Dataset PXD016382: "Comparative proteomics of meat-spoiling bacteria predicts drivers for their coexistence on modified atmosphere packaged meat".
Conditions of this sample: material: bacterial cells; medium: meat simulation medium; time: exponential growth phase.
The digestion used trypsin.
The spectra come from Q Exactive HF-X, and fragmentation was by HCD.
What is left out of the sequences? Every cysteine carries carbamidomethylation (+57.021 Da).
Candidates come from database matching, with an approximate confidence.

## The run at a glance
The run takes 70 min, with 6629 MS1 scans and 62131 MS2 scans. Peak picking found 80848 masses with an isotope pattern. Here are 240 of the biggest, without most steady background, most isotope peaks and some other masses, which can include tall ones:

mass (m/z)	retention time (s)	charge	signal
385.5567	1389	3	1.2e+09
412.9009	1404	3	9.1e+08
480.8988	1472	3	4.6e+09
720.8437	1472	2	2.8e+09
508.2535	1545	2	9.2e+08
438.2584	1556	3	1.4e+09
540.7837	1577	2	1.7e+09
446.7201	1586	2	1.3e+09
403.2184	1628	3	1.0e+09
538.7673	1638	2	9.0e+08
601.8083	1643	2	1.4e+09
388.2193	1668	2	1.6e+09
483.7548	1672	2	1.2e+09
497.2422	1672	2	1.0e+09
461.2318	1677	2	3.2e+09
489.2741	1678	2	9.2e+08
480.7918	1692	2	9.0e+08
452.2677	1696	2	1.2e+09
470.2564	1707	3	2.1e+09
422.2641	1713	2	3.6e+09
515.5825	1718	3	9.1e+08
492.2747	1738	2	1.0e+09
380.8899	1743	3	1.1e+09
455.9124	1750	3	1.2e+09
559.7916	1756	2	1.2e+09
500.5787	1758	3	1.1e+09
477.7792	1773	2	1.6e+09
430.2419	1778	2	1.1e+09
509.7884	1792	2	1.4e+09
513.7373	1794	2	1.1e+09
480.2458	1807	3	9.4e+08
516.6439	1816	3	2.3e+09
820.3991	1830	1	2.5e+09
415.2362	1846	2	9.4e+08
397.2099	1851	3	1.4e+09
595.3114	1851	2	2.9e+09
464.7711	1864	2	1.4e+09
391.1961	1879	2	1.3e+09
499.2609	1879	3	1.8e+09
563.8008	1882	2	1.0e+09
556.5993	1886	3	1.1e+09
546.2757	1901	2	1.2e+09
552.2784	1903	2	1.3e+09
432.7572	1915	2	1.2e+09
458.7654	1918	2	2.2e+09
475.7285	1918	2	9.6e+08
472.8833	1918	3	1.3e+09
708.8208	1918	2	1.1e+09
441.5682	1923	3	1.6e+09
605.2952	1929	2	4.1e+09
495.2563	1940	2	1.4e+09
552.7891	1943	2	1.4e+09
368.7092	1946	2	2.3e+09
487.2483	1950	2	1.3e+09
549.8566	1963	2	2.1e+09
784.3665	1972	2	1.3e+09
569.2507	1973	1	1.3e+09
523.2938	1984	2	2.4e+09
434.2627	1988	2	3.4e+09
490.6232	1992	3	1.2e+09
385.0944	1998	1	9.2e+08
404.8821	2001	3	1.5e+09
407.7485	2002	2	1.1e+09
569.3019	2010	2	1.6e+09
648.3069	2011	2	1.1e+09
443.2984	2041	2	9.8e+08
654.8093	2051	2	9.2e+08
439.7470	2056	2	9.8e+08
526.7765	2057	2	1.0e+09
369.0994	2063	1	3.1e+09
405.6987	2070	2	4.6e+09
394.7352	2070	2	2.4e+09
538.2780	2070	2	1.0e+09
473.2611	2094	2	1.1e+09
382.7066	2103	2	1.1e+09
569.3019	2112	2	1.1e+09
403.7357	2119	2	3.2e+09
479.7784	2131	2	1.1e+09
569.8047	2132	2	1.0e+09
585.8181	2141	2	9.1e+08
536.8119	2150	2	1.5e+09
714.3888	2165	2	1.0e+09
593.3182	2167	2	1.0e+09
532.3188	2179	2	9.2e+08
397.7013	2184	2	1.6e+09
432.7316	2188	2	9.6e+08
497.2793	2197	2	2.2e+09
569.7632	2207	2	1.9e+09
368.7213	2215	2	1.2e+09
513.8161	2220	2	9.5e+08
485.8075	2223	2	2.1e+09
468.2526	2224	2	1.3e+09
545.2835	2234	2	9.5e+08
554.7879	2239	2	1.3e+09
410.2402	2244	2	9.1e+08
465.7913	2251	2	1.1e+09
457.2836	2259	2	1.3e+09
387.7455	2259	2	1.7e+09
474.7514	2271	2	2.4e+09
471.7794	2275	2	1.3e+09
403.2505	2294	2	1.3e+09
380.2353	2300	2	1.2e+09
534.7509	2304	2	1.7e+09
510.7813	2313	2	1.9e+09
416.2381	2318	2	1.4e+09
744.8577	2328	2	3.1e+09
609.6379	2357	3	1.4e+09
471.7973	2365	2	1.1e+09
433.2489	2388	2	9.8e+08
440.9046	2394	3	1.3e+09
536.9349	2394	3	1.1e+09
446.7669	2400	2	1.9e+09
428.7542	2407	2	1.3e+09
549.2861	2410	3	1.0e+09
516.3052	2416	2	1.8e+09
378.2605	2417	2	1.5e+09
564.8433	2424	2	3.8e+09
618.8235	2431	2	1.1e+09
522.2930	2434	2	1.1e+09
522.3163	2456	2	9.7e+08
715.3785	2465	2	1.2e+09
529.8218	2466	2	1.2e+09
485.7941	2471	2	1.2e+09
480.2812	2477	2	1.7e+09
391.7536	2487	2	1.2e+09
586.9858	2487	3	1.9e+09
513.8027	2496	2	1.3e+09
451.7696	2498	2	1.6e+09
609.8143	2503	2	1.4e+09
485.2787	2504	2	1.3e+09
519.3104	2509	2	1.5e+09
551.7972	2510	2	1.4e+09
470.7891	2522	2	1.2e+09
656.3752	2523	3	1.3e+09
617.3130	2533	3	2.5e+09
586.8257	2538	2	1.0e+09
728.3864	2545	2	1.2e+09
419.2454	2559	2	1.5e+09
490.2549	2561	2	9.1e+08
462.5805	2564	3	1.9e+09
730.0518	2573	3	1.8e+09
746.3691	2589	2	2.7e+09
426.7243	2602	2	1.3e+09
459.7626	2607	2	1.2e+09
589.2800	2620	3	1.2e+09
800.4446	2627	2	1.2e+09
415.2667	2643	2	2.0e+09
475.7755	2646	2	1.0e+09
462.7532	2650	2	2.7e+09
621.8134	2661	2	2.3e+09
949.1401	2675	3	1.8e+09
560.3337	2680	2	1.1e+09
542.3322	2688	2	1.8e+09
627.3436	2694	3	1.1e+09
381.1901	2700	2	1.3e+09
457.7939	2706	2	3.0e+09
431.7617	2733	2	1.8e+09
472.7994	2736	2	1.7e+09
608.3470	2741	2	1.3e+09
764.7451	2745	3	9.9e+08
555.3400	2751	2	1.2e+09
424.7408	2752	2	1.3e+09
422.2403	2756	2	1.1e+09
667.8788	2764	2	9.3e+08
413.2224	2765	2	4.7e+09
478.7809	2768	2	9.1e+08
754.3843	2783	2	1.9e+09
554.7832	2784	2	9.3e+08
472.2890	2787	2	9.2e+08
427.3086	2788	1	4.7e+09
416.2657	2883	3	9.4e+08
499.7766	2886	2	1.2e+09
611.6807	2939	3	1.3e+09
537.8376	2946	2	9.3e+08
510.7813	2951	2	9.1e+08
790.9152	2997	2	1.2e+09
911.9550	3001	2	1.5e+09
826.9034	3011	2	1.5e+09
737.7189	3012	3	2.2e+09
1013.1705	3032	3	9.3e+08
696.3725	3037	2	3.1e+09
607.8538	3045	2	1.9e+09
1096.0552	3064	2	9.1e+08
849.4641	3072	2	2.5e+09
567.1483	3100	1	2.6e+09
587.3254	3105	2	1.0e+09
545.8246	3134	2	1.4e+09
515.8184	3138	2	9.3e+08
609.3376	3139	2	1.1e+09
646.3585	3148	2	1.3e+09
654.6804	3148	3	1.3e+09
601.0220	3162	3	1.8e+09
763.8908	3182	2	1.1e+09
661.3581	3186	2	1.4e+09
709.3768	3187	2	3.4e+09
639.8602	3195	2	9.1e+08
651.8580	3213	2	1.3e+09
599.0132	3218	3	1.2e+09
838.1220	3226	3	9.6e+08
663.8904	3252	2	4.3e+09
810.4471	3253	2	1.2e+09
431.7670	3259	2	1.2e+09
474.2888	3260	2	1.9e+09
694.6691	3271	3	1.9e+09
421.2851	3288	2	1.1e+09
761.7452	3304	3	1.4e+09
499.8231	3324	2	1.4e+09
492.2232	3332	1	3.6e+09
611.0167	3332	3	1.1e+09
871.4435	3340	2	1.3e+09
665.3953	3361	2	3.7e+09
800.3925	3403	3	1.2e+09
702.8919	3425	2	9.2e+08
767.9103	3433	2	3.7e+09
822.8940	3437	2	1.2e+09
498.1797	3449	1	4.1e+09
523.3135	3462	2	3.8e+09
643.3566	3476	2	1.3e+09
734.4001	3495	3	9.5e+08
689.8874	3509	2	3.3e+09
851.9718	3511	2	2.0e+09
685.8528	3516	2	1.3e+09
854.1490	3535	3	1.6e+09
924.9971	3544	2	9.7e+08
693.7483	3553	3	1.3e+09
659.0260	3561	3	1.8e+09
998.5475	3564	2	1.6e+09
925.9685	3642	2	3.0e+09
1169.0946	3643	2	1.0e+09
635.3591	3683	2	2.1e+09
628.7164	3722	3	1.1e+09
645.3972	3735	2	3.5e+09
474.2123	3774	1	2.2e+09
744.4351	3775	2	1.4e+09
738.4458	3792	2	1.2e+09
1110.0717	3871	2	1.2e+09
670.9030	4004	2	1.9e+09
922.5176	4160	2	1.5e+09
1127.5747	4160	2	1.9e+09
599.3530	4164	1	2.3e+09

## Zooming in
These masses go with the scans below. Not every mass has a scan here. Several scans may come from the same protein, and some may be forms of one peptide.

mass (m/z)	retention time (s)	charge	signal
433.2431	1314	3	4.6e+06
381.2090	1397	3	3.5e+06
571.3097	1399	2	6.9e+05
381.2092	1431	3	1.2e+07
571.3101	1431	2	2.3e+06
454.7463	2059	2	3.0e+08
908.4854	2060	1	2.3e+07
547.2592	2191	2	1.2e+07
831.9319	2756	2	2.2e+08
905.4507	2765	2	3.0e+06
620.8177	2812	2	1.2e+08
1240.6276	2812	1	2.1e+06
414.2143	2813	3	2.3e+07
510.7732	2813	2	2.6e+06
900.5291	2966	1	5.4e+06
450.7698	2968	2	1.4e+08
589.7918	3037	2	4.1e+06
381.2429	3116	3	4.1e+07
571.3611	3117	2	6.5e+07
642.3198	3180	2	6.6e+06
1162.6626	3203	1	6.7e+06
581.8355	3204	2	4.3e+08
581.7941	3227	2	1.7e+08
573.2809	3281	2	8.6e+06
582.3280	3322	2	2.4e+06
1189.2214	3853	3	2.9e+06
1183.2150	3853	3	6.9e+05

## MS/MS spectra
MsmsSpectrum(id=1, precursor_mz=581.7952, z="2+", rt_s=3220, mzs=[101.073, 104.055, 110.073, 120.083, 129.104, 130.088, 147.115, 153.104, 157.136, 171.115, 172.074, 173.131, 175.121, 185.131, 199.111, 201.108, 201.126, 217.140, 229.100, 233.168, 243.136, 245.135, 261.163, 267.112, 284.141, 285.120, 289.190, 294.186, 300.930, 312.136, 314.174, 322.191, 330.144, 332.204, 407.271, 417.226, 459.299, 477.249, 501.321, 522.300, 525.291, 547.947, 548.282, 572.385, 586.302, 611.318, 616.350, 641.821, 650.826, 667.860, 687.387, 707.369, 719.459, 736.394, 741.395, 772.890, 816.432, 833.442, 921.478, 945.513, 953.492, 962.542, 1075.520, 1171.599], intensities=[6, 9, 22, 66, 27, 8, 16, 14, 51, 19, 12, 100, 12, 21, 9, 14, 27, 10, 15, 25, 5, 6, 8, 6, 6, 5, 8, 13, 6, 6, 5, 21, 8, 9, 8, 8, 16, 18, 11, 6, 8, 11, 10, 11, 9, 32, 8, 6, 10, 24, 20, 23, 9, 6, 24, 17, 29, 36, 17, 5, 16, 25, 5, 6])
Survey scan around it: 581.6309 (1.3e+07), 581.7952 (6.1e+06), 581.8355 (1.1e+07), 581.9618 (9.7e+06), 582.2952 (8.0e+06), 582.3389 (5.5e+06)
Peptide: NGGTPWLDFR (90%)
Protein: Peptidyl-prolyl cis-trans isomerase (RAK27_00035, A0AAW9JKY5)
Peaks accounted for: {"120.083": "immonium F", "172.074": "b2", "175.121": "y1", "312.136": "b4-H2O", "322.191": "y2", "330.144": "b4", "417.226": "y6^2", "736.394": "y5", "833.442": "y6"}
Another precursor seems to contribute: TVENFLGLAAK (2+), giving y1 147.115, b2 201.126, y3 289.190, y5 459.299, y6 572.385, y7 719.459, b9 945.513, y9 962.542

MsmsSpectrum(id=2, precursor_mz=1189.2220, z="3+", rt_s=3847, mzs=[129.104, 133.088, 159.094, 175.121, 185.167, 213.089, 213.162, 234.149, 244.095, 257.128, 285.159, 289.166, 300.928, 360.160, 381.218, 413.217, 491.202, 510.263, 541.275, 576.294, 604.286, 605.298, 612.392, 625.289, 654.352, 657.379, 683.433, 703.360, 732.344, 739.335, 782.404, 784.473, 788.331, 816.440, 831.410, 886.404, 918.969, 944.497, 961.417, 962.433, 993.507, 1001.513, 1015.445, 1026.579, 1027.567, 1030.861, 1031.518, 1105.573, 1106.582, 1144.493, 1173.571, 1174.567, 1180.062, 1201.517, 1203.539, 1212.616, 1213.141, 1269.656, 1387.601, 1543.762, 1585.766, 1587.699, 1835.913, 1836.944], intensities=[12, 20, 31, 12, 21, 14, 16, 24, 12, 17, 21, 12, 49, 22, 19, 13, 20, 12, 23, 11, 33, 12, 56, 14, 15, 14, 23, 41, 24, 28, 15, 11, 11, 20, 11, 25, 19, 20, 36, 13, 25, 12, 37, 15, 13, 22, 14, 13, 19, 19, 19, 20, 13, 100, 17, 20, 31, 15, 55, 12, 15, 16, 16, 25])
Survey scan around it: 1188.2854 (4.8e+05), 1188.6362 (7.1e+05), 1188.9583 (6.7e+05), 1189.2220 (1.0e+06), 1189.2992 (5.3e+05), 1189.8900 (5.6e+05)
Peptide: VIPDFMIQGGDPTGTGM[+15.9949]GGESLWGEEFNDEFSK with an M+2 precursor (90%)
Protein: Peptidyl-prolyl cis-trans isomerase (RAK27_00035, A0AAW9JKY5)
Peaks accounted for: {"129.104": "y1-H2O", "159.094": "immonium W", "185.167": "a2", "213.162": "b2", "234.149": "y2", "244.095": "internal-GGE", "360.160": "internal-PDF", "381.218": "y3", "491.202": "internal-PDFM", "510.263": "y4", "604.286": "internal-PDFMI", "625.289": "y5", "703.360": "b6", "732.344": "internal-PDFMIQ", "739.335": "y6", "816.440": "b7", "886.404": "y7", "944.497": "b8", "1001.513": "b9", "1015.445": "y8", "1144.493": "y9", "1173.571": "b11", "1174.567": "b11 M+1", "1201.517": "y10", "1387.601": "y11", "1587.699": "y13"}

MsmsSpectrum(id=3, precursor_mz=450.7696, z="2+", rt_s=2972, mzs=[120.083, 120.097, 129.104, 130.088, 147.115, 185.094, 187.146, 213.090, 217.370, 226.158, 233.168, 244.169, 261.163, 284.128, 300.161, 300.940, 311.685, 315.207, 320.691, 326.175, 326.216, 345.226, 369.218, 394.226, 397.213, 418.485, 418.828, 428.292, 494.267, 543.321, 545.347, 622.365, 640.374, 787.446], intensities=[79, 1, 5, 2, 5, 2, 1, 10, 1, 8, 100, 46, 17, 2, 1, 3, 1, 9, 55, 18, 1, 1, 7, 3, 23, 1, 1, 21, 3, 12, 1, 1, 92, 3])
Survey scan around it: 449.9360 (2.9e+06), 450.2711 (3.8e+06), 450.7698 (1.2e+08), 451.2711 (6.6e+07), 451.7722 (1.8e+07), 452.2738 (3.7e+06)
Peptide: LFPDLAPK (99%)
Protein: Peptidyl-prolyl cis-trans isomerase (RAK27_00035, A0AAW9JKY5)
Peaks accounted for: {"120.083": "immonium F", "129.104": "y1-H2O", "130.088": "y1-NH3", "147.115": "y1", "185.094": "internal-PD-CO", "213.090": "internal-PD", "226.158": "y2-H2O", "233.168": "a2", "244.169": "y2", "261.163": "b2", "300.161": "internal-DLA", "311.685": "y6-H2O^2", "315.207": "y3", "320.691": "y6^2", "326.175": "internal-PDL", "394.226": "y7^2", "397.213": "internal-PDLA", "428.292": "y4", "494.267": "internal-PDLAP", "543.321": "y5", "622.365": "y6-H2O", "640.374": "y6", "787.446": "y7"}

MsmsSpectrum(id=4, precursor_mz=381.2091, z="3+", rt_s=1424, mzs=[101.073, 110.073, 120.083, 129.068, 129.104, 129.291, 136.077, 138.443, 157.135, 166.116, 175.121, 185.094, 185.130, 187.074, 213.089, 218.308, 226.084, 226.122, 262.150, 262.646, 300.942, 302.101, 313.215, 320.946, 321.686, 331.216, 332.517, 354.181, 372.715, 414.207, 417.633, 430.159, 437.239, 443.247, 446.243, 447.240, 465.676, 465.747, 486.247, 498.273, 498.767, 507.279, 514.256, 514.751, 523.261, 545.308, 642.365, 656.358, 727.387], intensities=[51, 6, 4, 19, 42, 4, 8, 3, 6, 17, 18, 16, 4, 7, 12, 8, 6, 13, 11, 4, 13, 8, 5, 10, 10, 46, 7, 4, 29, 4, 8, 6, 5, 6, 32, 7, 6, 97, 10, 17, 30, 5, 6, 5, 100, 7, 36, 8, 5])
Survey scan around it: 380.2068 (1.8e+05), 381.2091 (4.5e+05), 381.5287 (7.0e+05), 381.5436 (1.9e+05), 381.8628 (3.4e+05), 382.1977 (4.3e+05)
Peptide: GAQDKPVN[+0.9840]GVR (99%)
Protein: Peptidyl-prolyl cis-trans isomerase (RAK27_00035, A0AAW9JKY5)
Peaks accounted for: {"101.073": "a2", "129.068": "b2", "175.121": "y1", "321.686": "y6^2", "331.216": "y3", "443.247": "y8^2", "446.243": "y4", "498.273": "y9-H2O^2", "498.767": "y9-NH3^2", "507.279": "y9^2", "545.308": "y5", "642.365": "y6"}

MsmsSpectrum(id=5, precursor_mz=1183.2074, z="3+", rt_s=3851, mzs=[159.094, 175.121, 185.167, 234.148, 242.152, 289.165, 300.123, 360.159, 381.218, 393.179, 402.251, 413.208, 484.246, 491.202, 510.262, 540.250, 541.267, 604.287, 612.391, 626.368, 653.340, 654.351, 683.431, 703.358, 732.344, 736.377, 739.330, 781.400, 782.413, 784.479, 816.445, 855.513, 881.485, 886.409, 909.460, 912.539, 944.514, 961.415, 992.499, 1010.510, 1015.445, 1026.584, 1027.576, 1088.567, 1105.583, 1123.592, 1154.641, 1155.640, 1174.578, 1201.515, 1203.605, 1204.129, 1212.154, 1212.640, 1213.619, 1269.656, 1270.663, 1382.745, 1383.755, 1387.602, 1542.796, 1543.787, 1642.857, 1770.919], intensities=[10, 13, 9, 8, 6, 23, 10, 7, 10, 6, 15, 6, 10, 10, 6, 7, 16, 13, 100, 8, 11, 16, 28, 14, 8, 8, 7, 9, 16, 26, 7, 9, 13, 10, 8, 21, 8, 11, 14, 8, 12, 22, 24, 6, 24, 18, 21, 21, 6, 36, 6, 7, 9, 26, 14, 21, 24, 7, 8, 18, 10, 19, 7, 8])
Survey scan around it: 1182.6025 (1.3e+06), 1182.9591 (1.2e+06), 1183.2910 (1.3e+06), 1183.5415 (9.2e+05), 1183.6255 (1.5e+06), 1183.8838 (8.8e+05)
Peptide: VIPDFMIQGGDPTGTGMGGESLWGEEFNDEFSK (90%)
Protein: Peptidyl-prolyl cis-trans isomerase (RAK27_00035, A0AAW9JKY5)
Peaks accounted for: {"159.094": "immonium W", "185.167": "a2", "234.148": "y2", "381.218": "y3", "510.262": "y4", "703.358": "b6", "739.330": "y6", "816.445": "b7", "886.409": "y7", "944.514": "b8", "1015.445": "y8", "1201.515": "y10", "1387.602": "y11"}

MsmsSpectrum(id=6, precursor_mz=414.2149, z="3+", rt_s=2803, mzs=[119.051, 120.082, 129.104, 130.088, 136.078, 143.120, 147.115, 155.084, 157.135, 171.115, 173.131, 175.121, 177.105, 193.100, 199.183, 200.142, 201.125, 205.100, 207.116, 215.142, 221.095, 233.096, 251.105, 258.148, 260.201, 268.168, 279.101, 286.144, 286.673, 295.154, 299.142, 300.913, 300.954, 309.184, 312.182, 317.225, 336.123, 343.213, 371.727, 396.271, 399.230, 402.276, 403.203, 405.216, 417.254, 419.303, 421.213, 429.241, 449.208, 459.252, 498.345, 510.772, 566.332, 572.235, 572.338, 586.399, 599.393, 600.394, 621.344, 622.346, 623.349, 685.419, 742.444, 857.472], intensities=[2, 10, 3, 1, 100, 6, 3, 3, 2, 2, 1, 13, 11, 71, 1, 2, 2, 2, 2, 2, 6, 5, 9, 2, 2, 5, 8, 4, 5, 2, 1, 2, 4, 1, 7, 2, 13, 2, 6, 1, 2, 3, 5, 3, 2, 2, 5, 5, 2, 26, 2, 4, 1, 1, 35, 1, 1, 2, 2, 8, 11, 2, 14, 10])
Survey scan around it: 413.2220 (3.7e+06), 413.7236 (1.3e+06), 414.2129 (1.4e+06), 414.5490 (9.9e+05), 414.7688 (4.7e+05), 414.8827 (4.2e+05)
Peptide: GYYDGIIFHR (95%)
Protein: Peptidyl-prolyl cis-trans isomerase (RAK27_00035, A0AAW9JKY5)
Peaks accounted for: {"120.082": "immonium F", "136.078": "immonium Y", "143.120": "internal-GI-CO", "171.115": "internal-GI", "175.121": "y1", "193.100": "a2", "221.095": "b2", "251.105": "internal-YD-CO", "279.101": "internal-YD", "286.144": "internal-DGI", "286.673": "y4^2", "295.154": "y2-NH3", "312.182": "y2", "336.123": "internal-YDG", "343.213": "y5^2", "371.727": "y6^2", "399.230": "internal-DGII", "429.241": "y7^2", "449.208": "internal-YDGI", "459.252": "y3", "510.772": "y8^2", "572.338": "y4", "685.419": "y5", "742.444": "y6", "857.472": "y7"}

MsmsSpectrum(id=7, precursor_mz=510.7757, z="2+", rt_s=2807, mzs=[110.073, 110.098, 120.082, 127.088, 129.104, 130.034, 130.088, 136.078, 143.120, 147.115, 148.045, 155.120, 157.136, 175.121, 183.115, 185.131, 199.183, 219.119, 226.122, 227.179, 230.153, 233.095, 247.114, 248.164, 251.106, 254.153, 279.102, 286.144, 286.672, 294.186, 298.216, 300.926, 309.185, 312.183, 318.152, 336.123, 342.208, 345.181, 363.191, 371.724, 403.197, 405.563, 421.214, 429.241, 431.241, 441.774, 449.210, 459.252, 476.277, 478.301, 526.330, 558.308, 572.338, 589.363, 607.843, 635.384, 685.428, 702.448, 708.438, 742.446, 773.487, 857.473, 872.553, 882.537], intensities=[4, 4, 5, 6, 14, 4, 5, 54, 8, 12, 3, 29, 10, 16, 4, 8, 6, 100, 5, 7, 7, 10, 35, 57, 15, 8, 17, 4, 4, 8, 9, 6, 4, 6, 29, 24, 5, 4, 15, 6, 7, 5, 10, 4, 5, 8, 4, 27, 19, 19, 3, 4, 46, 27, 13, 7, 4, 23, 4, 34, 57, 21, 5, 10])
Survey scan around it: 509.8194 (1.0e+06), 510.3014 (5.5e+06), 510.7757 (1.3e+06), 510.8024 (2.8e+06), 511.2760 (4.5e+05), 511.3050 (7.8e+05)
Compared with scan 6, the neutral mass is about 220.09 Da lighter. The two peak together, so the shorter may have broken off the longer in the ion source. Recurring here: scan 6's y3, y4, y4^2, y5, y6, y6^2, y7 and y7^2.
Peptide: YDGIIFHR (85%); else YDGLLFHR (5%); else YDGLIFHR (5%)
The I/L forms fit the peaks equally well.
Protein: Peptidyl-prolyl cis-trans isomerase (RAK27_00035, A0AAW9JKY5)
Peaks accounted for, taking the likeliest candidate: {"110.073": "immonium H", "120.082": "immonium F", "136.078": "immonium Y", "175.121": "y1", "251.106": "a2", "279.102": "b2", "286.144": "internal-DGI", "286.672": "y4^2", "312.183": "y2", "336.123": "b3", "371.724": "y6^2", "421.214": "a4", "429.241": "y7^2", "449.210": "b4", "459.252": "y3", "572.338": "y4", "685.428": "y5", "742.446": "y6", "857.473": "y7"}

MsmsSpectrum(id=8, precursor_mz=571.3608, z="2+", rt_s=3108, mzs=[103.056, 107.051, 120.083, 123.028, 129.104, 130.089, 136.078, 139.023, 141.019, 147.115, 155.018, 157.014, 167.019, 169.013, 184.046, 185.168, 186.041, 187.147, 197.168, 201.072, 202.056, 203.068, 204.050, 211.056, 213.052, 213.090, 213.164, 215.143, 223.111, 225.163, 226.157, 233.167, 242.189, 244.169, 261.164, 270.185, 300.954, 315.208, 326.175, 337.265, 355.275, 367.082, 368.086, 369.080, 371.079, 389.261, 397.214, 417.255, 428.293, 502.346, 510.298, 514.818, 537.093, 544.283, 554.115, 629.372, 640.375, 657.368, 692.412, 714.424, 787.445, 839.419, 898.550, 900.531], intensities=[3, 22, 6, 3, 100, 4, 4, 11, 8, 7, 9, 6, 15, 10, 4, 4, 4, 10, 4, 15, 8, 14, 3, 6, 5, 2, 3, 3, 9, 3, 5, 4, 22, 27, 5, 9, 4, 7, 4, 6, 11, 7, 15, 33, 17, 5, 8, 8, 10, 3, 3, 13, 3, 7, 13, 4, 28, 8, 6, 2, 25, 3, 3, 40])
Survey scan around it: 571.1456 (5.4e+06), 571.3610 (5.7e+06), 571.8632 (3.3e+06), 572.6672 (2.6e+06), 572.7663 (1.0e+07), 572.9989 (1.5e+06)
Compared with scan 3, this peptide measures about 241.18 Da heavier. The peaks in common include scan 3's y1, y2, y3, y4, y6 and y7. Moved by the same mass, divided by the ion's charge: scan 3's b2 to 502.346 (b4 here), y7^2 to 514.818 (y9^2 here).
Peptide: LKLFPDLAPK (99%)
Protein: Peptidyl-prolyl cis-trans isomerase (RAK27_00035, A0AAW9JKY5)
Peaks accounted for: {"120.083": "immonium F", "129.104": "y1-H2O", "130.089": "y1-NH3", "147.115": "y1", "225.163": "b2-NH3", "226.157": "y2-H2O", "242.189": "b2", "244.169": "y2", "315.208": "y3", "326.175": "internal-PDL", "337.265": "b3-H2O", "355.275": "b3", "389.261": "internal-KLF", "397.214": "internal-PDLA", "428.293": "y4", "502.346": "b4", "514.818": "y9^2", "640.375": "y6", "714.424": "b6", "787.445": "y7", "898.550": "b8", "900.531": "y8"}

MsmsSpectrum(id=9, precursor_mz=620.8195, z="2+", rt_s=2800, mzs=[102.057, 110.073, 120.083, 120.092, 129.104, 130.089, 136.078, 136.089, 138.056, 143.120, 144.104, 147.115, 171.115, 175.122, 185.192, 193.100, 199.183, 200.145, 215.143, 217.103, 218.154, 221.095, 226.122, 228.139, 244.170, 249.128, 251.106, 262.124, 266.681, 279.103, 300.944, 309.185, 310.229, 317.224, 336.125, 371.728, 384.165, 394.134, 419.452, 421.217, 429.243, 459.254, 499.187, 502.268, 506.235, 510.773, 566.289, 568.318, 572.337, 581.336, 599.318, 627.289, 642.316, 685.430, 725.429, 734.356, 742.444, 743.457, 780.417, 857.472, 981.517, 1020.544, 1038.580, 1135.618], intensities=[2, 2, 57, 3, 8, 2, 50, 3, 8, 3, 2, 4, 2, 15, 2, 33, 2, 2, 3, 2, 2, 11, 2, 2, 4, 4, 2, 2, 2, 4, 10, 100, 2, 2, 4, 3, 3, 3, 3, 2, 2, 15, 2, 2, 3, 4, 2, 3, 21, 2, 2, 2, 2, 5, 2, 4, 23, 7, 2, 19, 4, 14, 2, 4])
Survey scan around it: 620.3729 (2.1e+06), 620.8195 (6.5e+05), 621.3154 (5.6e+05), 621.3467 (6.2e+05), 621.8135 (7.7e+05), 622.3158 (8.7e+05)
Same neutral mass as scan 6, in a different charge state and at about the same time. The peaks in common include scan 6's y3, y4, y5, y6, y6^2, y7, y7^2 and y8^2.
Peptide: GYYDGIIFHR (95%)
Protein: Peptidyl-prolyl cis-trans isomerase (RAK27_00035, A0AAW9JKY5)
Peaks accounted for: {"110.073": "immonium H", "120.083": "immonium F", "136.078": "immonium Y", "143.120": "internal-GI-CO", "171.115": "internal-GI", "175.122": "y1", "193.100": "a2", "221.095": "b2", "251.106": "internal-YD-CO", "279.103": "internal-YD", "336.125": "internal-YDG", "371.728": "y6^2", "384.165": "b3", "429.243": "y7^2", "459.254": "y3", "499.187": "b4", "502.268": "y8-NH3^2", "510.773": "y8^2", "572.337": "y4", "685.430": "y5", "725.429": "y6-NH3", "742.444": "y6", "857.472": "y7", "1020.544": "y8"}

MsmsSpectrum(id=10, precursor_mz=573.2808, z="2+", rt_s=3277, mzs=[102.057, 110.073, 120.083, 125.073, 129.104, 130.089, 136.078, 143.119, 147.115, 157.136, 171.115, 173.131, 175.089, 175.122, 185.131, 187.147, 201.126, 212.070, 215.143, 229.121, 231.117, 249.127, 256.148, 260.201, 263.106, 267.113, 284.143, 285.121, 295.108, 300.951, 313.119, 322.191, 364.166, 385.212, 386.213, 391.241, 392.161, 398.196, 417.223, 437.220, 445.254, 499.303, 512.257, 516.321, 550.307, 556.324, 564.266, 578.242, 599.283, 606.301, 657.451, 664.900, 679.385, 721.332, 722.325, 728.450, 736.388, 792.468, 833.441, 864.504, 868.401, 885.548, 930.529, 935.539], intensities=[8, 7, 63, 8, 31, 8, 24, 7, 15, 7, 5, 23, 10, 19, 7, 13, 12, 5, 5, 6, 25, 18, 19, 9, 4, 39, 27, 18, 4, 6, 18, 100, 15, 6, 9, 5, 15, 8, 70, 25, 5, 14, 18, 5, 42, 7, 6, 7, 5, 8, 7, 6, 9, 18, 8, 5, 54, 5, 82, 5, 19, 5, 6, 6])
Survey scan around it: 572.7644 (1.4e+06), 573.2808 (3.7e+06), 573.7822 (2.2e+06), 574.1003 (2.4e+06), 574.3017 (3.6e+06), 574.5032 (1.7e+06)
Relative to scan 1, this peptide measures about 17.03 Da lighter. Recurring here: that scan's y1, y2, y5, y6 and y6^2. Shifted by that mass: scan 1's b4 to 313.119.
Peptide: N[-17.0265]GGTPWLDFR (70%); else anything else (30%)
Protein: Peptidyl-prolyl cis-trans isomerase (RAK27_00035, A0AAW9JKY5), if the peptide is right
Peaks accounted for: {"120.083": "immonium F", "175.122": "y1", "201.126": "internal-LD-CO", "212.070": "b3", "229.121": "internal-LD", "256.148": "internal-PW-CO", "263.106": "internal-DF", "284.143": "internal-PW", "285.121": "a4", "295.108": "b4-H2O", "313.119": "b4", "322.191": "y2", "392.161": "b5-H2O", "417.223": "y6^2", "437.220": "y3", "512.257": "internal-PWLD", "550.307": "y4", "578.242": "b6-H2O", "736.388": "y5", "833.441": "y6"}

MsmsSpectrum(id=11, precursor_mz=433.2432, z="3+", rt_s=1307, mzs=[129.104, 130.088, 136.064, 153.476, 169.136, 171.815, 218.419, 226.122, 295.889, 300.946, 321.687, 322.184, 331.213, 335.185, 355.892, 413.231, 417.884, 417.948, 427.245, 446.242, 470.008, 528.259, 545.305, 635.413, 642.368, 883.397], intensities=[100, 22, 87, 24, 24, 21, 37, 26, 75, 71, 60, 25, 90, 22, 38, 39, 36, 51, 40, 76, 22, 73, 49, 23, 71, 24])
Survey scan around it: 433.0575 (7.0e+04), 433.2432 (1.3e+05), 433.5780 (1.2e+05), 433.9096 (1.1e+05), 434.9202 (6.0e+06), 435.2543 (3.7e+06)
Relative to scan 4, this peptide measures about 156.10 Da heavier. Shared peaks include scan 4's y3, y4, y6 and y6^2.
Peptide: RGAQDKPVN[+0.9840]GVR (99%)
Protein: Peptidyl-prolyl cis-trans isomerase (RAK27_00035, A0AAW9JKY5)
Peaks accounted for: {"321.687": "y6^2", "331.213": "y3", "413.231": "b4", "446.242": "y4", "528.259": "b5", "642.368": "y6"}

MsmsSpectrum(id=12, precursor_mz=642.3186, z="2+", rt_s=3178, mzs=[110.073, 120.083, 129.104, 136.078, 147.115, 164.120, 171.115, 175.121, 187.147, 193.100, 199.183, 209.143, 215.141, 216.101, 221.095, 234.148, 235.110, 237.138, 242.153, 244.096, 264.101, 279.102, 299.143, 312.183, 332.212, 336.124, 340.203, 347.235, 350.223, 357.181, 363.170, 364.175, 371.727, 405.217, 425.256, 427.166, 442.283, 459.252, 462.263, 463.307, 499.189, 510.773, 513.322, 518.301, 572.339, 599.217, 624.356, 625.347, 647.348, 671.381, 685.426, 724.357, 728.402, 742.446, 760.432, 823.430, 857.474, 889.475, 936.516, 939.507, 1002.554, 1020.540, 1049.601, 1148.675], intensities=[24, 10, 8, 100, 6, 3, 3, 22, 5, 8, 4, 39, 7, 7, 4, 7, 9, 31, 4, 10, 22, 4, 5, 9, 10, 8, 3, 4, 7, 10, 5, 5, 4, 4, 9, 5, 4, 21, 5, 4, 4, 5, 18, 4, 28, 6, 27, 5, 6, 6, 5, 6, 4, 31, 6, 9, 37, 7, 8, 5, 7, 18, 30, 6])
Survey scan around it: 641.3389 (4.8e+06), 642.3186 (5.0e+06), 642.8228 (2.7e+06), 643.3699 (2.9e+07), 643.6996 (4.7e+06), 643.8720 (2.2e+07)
Relative to scan 9, the neutral mass is about 43.00 Da heavier. Recurring here: that scan's y3, y4, y5, y6, y6^2, y7, y8 and y8^2. Shifted by that mass: scan 9's b2 to 264.101, b3 to 427.166.
Peptide: [+43.0058]-GYYDGIIFHR (75%); else [+43.0058]-GYYDGLLFHR (5%); else [+43.0058]-GYYDGLIFHR (5%); else anything else (15%)
The I/L forms fit the peaks equally well.
Protein: Peptidyl-prolyl cis-trans isomerase (RAK27_00035, A0AAW9JKY5)
Peaks accounted for, taking the likeliest candidate: {"110.073": "immonium H", "120.083": "immonium F", "136.078": "immonium Y", "171.115": "internal-GI", "175.121": "y1", "264.101": "b2", "279.102": "internal-YD", "312.183": "y2", "336.124": "internal-YDG", "371.727": "y6^2", "427.166": "b3", "459.252": "y3", "499.189": "internal-YYDG", "510.773": "y8^2", "572.339": "y4", "599.217": "b5", "685.426": "y5", "742.446": "y6", "857.474": "y7", "1020.540": "y8"}

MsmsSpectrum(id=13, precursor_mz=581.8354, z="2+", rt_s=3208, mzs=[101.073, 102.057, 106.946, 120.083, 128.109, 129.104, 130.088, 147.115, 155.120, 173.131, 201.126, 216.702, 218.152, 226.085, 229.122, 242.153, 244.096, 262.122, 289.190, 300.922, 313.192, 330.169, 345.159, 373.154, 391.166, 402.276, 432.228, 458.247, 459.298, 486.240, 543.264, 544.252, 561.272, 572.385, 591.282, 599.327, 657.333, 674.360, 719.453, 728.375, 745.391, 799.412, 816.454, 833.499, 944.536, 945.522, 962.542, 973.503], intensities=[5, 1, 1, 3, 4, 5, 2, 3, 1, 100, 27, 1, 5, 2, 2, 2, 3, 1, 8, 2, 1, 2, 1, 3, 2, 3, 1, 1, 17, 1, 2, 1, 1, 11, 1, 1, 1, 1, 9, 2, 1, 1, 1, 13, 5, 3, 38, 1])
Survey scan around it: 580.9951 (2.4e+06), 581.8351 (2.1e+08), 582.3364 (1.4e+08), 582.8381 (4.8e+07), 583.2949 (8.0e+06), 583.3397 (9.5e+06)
Peptide: TVENFLGLAAK (99%)
Protein: Peptidyl-prolyl cis-trans isomerase (RAK27_00035, A0AAW9JKY5)
Peaks accounted for: {"102.057": "immonium E", "120.083": "immonium F", "129.104": "y1-H2O", "130.088": "y1-NH3", "147.115": "y1", "173.131": "a2", "201.126": "b2", "218.152": "y2", "226.085": "internal-EN-H2O", "229.122": "internal-VE", "242.153": "internal-GLA", "244.096": "internal-EN", "262.122": "internal-NF", "289.190": "y3", "313.192": "internal-GLAA", "330.169": "b3", "373.154": "internal-ENF-H2O", "391.166": "internal-ENF", "402.276": "y4", "432.228": "internal-NFLG", "459.298": "y5", "572.385": "y6", "591.282": "b5", "719.453": "y7", "833.499": "y8", "944.536": "y9-H2O", "945.522": "b9", "962.542": "y9"}

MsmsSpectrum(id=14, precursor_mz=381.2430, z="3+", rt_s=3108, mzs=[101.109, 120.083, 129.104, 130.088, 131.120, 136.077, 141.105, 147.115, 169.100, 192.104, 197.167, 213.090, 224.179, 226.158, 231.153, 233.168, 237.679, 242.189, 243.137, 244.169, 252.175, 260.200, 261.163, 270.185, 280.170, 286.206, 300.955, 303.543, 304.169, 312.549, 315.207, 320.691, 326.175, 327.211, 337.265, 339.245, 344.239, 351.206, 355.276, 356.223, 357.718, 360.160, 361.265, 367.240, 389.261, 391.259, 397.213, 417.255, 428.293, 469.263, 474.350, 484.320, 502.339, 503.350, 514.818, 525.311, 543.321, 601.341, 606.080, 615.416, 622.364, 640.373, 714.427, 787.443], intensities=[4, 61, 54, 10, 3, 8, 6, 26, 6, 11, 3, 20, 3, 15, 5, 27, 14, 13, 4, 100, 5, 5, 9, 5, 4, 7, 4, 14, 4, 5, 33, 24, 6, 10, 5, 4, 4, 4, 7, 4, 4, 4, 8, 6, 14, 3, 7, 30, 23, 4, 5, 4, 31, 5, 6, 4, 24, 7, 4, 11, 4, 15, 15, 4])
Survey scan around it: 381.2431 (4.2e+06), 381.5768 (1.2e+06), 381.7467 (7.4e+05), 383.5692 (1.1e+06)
Same neutral mass as scan 8, at another charge and at about the same time. Shared peaks include that scan's b6, y1, y2, y3, y4, y6, y7 and y9^2.
Peptide: LKLFPDLAPK (99%)
Protein: Peptidyl-prolyl cis-trans isomerase (RAK27_00035, A0AAW9JKY5)
Peaks accounted for: {"101.109": "immonium K", "120.083": "immonium F", "129.104": "y1-H2O", "130.088": "y1-NH3", "141.105": "internal-AP-CO", "147.115": "y1", "169.100": "internal-AP", "213.090": "internal-PD", "224.179": "b2-H2O", "226.158": "y2-H2O", "233.168": "internal-LF-CO", "242.189": "b2", "244.169": "y2", "261.163": "internal-LF", "315.207": "y3", "320.691": "y6^2", "326.175": "internal-PDL", "337.265": "b3-H2O", "355.276": "b3", "357.718": "b6^2", "360.160": "internal-FPD", "389.261": "internal-KLF", "397.213": "internal-PDLA", "428.293": "y4", "514.818": "y9^2", "525.311": "y5-H2O", "543.321": "y5", "622.364": "y6-H2O", "640.373": "y6", "714.427": "b6", "787.443": "y7"}

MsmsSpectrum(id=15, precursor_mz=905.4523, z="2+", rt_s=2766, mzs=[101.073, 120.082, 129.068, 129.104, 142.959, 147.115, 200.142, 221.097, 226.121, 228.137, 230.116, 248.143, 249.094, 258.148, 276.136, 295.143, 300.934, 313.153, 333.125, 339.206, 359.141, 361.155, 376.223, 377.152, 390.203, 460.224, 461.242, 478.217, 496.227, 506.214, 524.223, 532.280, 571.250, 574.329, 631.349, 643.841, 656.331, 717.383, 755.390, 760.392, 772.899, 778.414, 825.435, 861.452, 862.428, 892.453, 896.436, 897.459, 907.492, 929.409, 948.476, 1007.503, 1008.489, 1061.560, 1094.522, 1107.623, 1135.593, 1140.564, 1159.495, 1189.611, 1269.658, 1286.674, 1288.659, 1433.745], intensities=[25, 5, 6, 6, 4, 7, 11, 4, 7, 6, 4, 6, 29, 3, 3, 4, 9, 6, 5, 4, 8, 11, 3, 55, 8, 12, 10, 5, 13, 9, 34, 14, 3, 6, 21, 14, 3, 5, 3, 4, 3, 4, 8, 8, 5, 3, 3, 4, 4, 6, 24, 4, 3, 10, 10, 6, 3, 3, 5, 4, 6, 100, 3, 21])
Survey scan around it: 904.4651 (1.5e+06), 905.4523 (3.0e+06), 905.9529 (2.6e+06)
Peptide: M[+15.9949]TQFPQLSTEVAANEK (99%)
Protein: Peptidyl-prolyl cis-trans isomerase (RAK27_00035, A0AAW9JKY5)
Peaks accounted for: {"101.073": "immonium Q", "120.082": "immonium F", "129.104": "y1-H2O", "147.115": "y1", "221.097": "a2", "226.121": "internal-PQ", "230.116": "internal-TQ", "248.143": "internal-QF-CO", "249.094": "b2", "258.148": "y2-H2O", "276.136": "internal-QF", "313.153": "b3-CH4SO", "339.206": "internal-PQL", "359.141": "b3-H2O", "377.152": "b3", "390.203": "y3", "460.224": "b4-CH4SO", "461.242": "y4", "496.227": "a4", "506.214": "b4-H2O", "524.223": "b4", "532.280": "y5", "631.349": "y6", "643.841": "y12^2", "656.331": "internal-PQLSTE", "717.383": "y13^2", "760.392": "y7", "772.899": "y14-NH3^2", "862.428": "b7", "896.436": "prec-H2O^2", "948.476": "y9", "1061.560": "y10", "1189.611": "y11", "1269.658": "y12-NH3", "1286.674": "y12", "1433.745": "y13"}

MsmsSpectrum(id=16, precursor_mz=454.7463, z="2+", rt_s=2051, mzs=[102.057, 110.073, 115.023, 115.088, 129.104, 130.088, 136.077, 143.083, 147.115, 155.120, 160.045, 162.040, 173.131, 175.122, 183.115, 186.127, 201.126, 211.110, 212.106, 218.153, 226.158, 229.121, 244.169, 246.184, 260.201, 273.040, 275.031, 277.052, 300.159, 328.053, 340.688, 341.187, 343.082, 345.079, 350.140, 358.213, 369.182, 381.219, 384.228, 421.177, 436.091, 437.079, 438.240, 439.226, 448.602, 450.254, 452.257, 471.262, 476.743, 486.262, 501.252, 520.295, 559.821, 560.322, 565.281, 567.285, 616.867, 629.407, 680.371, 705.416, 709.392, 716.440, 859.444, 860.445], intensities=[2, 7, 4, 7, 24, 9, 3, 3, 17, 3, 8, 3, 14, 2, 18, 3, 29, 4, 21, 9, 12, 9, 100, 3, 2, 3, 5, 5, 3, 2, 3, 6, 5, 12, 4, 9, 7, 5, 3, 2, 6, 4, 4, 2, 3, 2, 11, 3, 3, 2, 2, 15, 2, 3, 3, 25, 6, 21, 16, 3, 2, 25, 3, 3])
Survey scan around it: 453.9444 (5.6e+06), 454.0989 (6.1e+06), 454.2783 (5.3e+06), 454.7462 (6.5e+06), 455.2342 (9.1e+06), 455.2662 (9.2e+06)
Peptide: EVIDAYAK (99%)
Protein: Peptidyl-prolyl cis-trans isomerase (RAK27_00035, A0AAW9JKY5)
Peaks accounted for: {"102.057": "a1", "129.104": "y1-H2O", "130.088": "y1-NH3", "136.077": "immonium Y", "147.115": "y1", "201.126": "a2", "211.110": "b2-H2O", "218.153": "y2", "229.121": "b2", "300.159": "internal-IDA", "340.688": "y6^2", "350.140": "internal-DAY", "381.219": "y3", "421.177": "internal-DAYA", "439.226": "b4-H2O", "452.257": "y4", "567.285": "y5", "680.371": "y6"}

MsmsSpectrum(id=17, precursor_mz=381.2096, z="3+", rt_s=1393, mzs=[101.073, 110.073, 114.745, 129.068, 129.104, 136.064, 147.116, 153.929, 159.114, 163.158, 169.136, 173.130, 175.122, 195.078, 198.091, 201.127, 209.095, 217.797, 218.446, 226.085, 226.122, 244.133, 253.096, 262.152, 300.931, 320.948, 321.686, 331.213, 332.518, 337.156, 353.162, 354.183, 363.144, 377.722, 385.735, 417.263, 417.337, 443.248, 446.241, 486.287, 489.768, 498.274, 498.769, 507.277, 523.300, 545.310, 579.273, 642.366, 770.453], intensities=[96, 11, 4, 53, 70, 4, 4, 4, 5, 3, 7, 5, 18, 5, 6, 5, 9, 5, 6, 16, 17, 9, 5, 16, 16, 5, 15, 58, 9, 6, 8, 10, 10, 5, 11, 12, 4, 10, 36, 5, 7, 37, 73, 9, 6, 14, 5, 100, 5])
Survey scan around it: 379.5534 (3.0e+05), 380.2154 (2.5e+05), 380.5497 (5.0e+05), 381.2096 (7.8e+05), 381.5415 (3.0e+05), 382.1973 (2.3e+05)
Same precursor as scan 4. The peaks in common include scan 4's y1, y3, y4, y5, y6, y6^2, y8^2 and y9^2.
Peptide: GAQDKPVN[+0.9840]GVR (99%)
Protein: Peptidyl-prolyl cis-trans isomerase (RAK27_00035, A0AAW9JKY5)
Peaks accounted for: {"101.073": "a2", "129.068": "b2", "175.122": "y1", "244.133": "internal-DK", "321.686": "y6^2", "331.213": "y3", "385.735": "y7^2", "443.248": "y8^2", "446.241": "y4", "498.274": "y9-H2O^2", "498.769": "y9-NH3^2", "507.277": "y9^2", "545.310": "y5", "642.366": "y6"}

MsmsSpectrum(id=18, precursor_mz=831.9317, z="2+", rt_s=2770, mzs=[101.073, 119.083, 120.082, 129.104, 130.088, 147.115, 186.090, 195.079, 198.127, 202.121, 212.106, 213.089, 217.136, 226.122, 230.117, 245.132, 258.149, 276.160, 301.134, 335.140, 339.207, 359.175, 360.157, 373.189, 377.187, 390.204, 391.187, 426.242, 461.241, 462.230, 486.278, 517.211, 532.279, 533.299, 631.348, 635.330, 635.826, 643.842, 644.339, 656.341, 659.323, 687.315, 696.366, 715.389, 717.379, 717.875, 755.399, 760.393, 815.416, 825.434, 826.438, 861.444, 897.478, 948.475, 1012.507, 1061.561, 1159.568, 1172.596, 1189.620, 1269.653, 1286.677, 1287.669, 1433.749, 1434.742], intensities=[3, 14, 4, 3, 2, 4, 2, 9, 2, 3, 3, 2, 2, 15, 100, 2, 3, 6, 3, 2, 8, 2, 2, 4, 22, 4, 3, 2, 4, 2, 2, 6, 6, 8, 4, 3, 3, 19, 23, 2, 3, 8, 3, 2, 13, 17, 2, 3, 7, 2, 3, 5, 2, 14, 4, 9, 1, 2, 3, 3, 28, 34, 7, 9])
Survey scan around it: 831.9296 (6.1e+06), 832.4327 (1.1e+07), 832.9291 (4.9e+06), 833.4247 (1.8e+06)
Against scan 15, the neutral mass is about 147.04 Da lighter. The peaks in common include that scan's y7, y9, y10, y11, y12, y12^2, y13 and y13^2. Moved by the same mass: that scan's b3 to 230.117 (b2 here), b4 to 377.187 (b3 here), b7 to 715.389 (b6 here).
Peptide: TQFPQLSTEVAANEK (99%)
Protein: Peptidyl-prolyl cis-trans isomerase (RAK27_00035, A0AAW9JKY5)
Peaks accounted for: {"101.073": "immonium Q", "120.082": "immonium F", "129.104": "y1-H2O", "130.088": "y1-NH3", "147.115": "y1", "186.090": "internal-AN", "198.127": "internal-PQ-CO", "202.121": "a2", "212.106": "b2-H2O", "213.089": "b2-NH3", "217.136": "internal-FP-CO", "226.122": "internal-PQ", "230.117": "b2", "245.132": "internal-FP", "258.149": "y2-H2O", "276.160": "y2", "339.207": "internal-PQL", "359.175": "b3-H2O", "360.157": "b3-NH3", "373.189": "internal-QFP", "377.187": "b3", "390.204": "y3", "426.242": "internal-PQLS", "461.241": "y4", "486.278": "internal-FPQL", "532.279": "y5", "631.348": "y6", "635.330": "y12-NH3^2", "635.826": "y12-NH3^2 M+1", "643.842": "y12^2", "644.339": "y12^2 M+1", "715.389": "b6", "717.379": "y13^2", "717.875": "y13^2 M+1", "760.393": "y7", "861.444": "y8", "948.475": "y9", "1061.561": "y10", "1172.596": "y11-NH3", "1189.620": "y11", "1269.653": "y12-NH3", "1286.677": "y12", "1287.669": "y12 M+1", "1433.749": "y13", "1434.742": "y13 M+1"}

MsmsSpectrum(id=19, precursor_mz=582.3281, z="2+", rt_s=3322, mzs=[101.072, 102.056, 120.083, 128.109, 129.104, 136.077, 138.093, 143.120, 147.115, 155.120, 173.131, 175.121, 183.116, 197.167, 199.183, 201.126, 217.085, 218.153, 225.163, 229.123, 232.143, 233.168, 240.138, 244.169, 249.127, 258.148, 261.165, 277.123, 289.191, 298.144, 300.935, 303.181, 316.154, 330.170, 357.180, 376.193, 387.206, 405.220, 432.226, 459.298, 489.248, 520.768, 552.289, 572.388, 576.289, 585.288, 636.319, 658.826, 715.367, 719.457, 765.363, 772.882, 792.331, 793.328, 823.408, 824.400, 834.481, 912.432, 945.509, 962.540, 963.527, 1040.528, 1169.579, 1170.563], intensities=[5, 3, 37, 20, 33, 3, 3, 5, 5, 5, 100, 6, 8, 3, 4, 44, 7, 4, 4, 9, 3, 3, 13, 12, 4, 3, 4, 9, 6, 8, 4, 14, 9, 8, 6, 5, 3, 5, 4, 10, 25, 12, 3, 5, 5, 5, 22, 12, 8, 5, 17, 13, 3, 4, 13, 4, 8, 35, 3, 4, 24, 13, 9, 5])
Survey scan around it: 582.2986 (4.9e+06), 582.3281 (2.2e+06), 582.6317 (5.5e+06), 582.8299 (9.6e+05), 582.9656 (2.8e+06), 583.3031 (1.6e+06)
Against scan 13, this peptide measures about 0.99 Da heavier. Shared peaks include that scan's b2, b3, y1, y2, y3, y5, y6 and y7. Shifted by that mass: scan 13's y8 to 834.481, y9 to 963.527.
Peptide: TVEN[+0.9840]FLGLAAK (99%)
Protein: Peptidyl-prolyl cis-trans isomerase (RAK27_00035, A0AAW9JKY5)
Peaks accounted for: {"102.056": "immonium E", "120.083": "immonium F", "129.104": "y1-H2O", "147.115": "y1", "173.131": "a2", "183.116": "b2-H2O", "201.126": "b2", "218.153": "y2", "289.191": "y3", "330.170": "b3", "376.193": "internal-N[+0.9840]FL", "459.298": "y5", "572.388": "y6", "719.457": "y7", "834.481": "y8", "945.509": "y9-H2O", "963.527": "y9"}

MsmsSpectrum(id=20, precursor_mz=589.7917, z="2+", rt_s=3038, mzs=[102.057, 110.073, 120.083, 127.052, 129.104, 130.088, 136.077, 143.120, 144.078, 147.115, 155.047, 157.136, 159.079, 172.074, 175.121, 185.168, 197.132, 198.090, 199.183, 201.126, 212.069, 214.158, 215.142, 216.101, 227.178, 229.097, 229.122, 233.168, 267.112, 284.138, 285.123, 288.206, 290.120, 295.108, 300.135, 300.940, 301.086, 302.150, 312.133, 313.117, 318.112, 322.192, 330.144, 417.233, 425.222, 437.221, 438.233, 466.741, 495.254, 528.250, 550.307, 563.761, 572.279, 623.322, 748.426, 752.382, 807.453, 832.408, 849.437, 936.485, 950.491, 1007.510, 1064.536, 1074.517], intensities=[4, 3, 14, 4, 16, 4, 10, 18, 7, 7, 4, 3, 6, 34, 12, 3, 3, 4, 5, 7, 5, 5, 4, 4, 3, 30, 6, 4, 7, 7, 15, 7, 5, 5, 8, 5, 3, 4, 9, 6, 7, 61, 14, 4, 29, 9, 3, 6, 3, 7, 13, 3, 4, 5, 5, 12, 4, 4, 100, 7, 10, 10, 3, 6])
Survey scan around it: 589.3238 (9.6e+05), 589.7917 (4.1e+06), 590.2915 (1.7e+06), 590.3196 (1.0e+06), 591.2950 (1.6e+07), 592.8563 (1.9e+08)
Relative to scan 1, the neutral mass is about 15.99 Da heavier. The peaks in common include that scan's b2, b4, y1 and y2. Moved by the same mass, divided by the ion's charge: scan 1's y5 to 752.382, y6 to 849.437, y6^2 to 425.222.
Peptide: NGGTPW[+15.9949]LDFR (75%); else anything else (25%)
Protein: Peptidyl-prolyl cis-trans isomerase (RAK27_00035, A0AAW9JKY5), if the peptide is right
Peaks accounted for: {"120.083": "immonium F", "144.078": "a2", "155.047": "b2-NH3", "159.079": "internal-GT", "172.074": "b2", "175.121": "y1", "198.090": "internal-GGT-H2O", "201.126": "internal-LD-CO", "212.069": "b3-NH3", "216.101": "internal-GGT", "229.097": "b3", "229.122": "internal-LD", "302.150": "a4", "312.133": "b4-H2O", "313.117": "b4-NH3", "322.192": "y2", "330.144": "b4", "425.222": "y6^2", "437.221": "y3", "466.741": "y7-H2O^2", "495.254": "y8-H2O^2", "528.250": "internal-PW[+15.9949]LD", "550.307": "y4", "752.382": "y5", "832.408": "y6-NH3", "849.437": "y6", "950.491": "y7", "1007.510": "y8", "1064.536": "y9"}

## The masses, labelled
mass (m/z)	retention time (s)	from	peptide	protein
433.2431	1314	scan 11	RGAQDKPVN[+0.9840]GVR	Peptidyl-prolyl cis-trans isomerase (A0AAW9JKY5)
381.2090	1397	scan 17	GAQDKPVN[+0.9840]GVR	Peptidyl-prolyl cis-trans isomerase (A0AAW9JKY5)
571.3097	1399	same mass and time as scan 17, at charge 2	GAQDKPVN[+0.9840]GVR	Peptidyl-prolyl cis-trans isomerase (A0AAW9JKY5)
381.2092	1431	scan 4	GAQDKPVN[+0.9840]GVR	Peptidyl-prolyl cis-trans isomerase (A0AAW9JKY5)
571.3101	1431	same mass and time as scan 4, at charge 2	GAQDKPVN[+0.9840]GVR	Peptidyl-prolyl cis-trans isomerase (A0AAW9JKY5)
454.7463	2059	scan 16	EVIDAYAK	Peptidyl-prolyl cis-trans isomerase (A0AAW9JKY5)
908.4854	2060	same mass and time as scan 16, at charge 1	EVIDAYAK	Peptidyl-prolyl cis-trans isomerase (A0AAW9JKY5)
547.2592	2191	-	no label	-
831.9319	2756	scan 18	TQFPQLSTEVAANEK	Peptidyl-prolyl cis-trans isomerase (A0AAW9JKY5)
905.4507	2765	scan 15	M[+15.9949]TQFPQLSTEVAANEK	Peptidyl-prolyl cis-trans isomerase (A0AAW9JKY5)
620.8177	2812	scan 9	GYYDGIIFHR	Peptidyl-prolyl cis-trans isomerase (A0AAW9JKY5)
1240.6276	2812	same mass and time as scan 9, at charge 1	GYYDGIIFHR	Peptidyl-prolyl cis-trans isomerase (A0AAW9JKY5)
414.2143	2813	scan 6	GYYDGIIFHR	Peptidyl-prolyl cis-trans isomerase (A0AAW9JKY5)
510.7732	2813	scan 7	YDGIIFHR	Peptidyl-prolyl cis-trans isomerase (A0AAW9JKY5)
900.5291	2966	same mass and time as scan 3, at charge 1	LFPDLAPK	Peptidyl-prolyl cis-trans isomerase (A0AAW9JKY5)
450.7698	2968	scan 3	LFPDLAPK	Peptidyl-prolyl cis-trans isomerase (A0AAW9JKY5)
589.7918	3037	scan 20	NGGTPW[+15.9949]LDFR (uncertain)	Peptidyl-prolyl cis-trans isomerase (A0AAW9JKY5), if the peptide is right
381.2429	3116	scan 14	LKLFPDLAPK	Peptidyl-prolyl cis-trans isomerase (A0AAW9JKY5)
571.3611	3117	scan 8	LKLFPDLAPK	Peptidyl-prolyl cis-trans isomerase (A0AAW9JKY5)
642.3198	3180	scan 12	[+43.0058]-GYYDGIIFHR (I or L uncertain)	Peptidyl-prolyl cis-trans isomerase (A0AAW9JKY5)
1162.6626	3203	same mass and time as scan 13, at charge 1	TVENFLGLAAK	Peptidyl-prolyl cis-trans isomerase (A0AAW9JKY5)
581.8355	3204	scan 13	TVENFLGLAAK	Peptidyl-prolyl cis-trans isomerase (A0AAW9JKY5)
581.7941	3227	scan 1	NGGTPWLDFR	Peptidyl-prolyl cis-trans isomerase (A0AAW9JKY5)
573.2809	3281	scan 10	N[-17.0265]GGTPWLDFR (uncertain)	Peptidyl-prolyl cis-trans isomerase (A0AAW9JKY5), if the peptide is right
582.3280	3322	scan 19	TVEN[+0.9840]FLGLAAK	Peptidyl-prolyl cis-trans isomerase (A0AAW9JKY5)
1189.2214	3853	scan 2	VIPDFMIQGGDPTGTGM[+15.9949]GGESLWGEEFNDEFSK with an M+2 precursor	Peptidyl-prolyl cis-trans isomerase (A0AAW9JKY5)
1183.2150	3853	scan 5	VIPDFMIQGGDPTGTGMGGESLWGEEFNDEFSK	Peptidyl-prolyl cis-trans isomerase (A0AAW9JKY5)

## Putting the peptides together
- Scans 1, 2, 3, 4, 5, 6, 7, 8, 9, 11, 12, 13, 14, 15, 16, 17, 18 and 19: 12 peptides of Peptidyl-prolyl cis-trans isomerase (RAK27_00035, A0AAW9JKY5). These scans cover residues 1-16, 29-92, 139-156 and 178-189 of its 197 residues. Scans 10 and 20 may belong here too.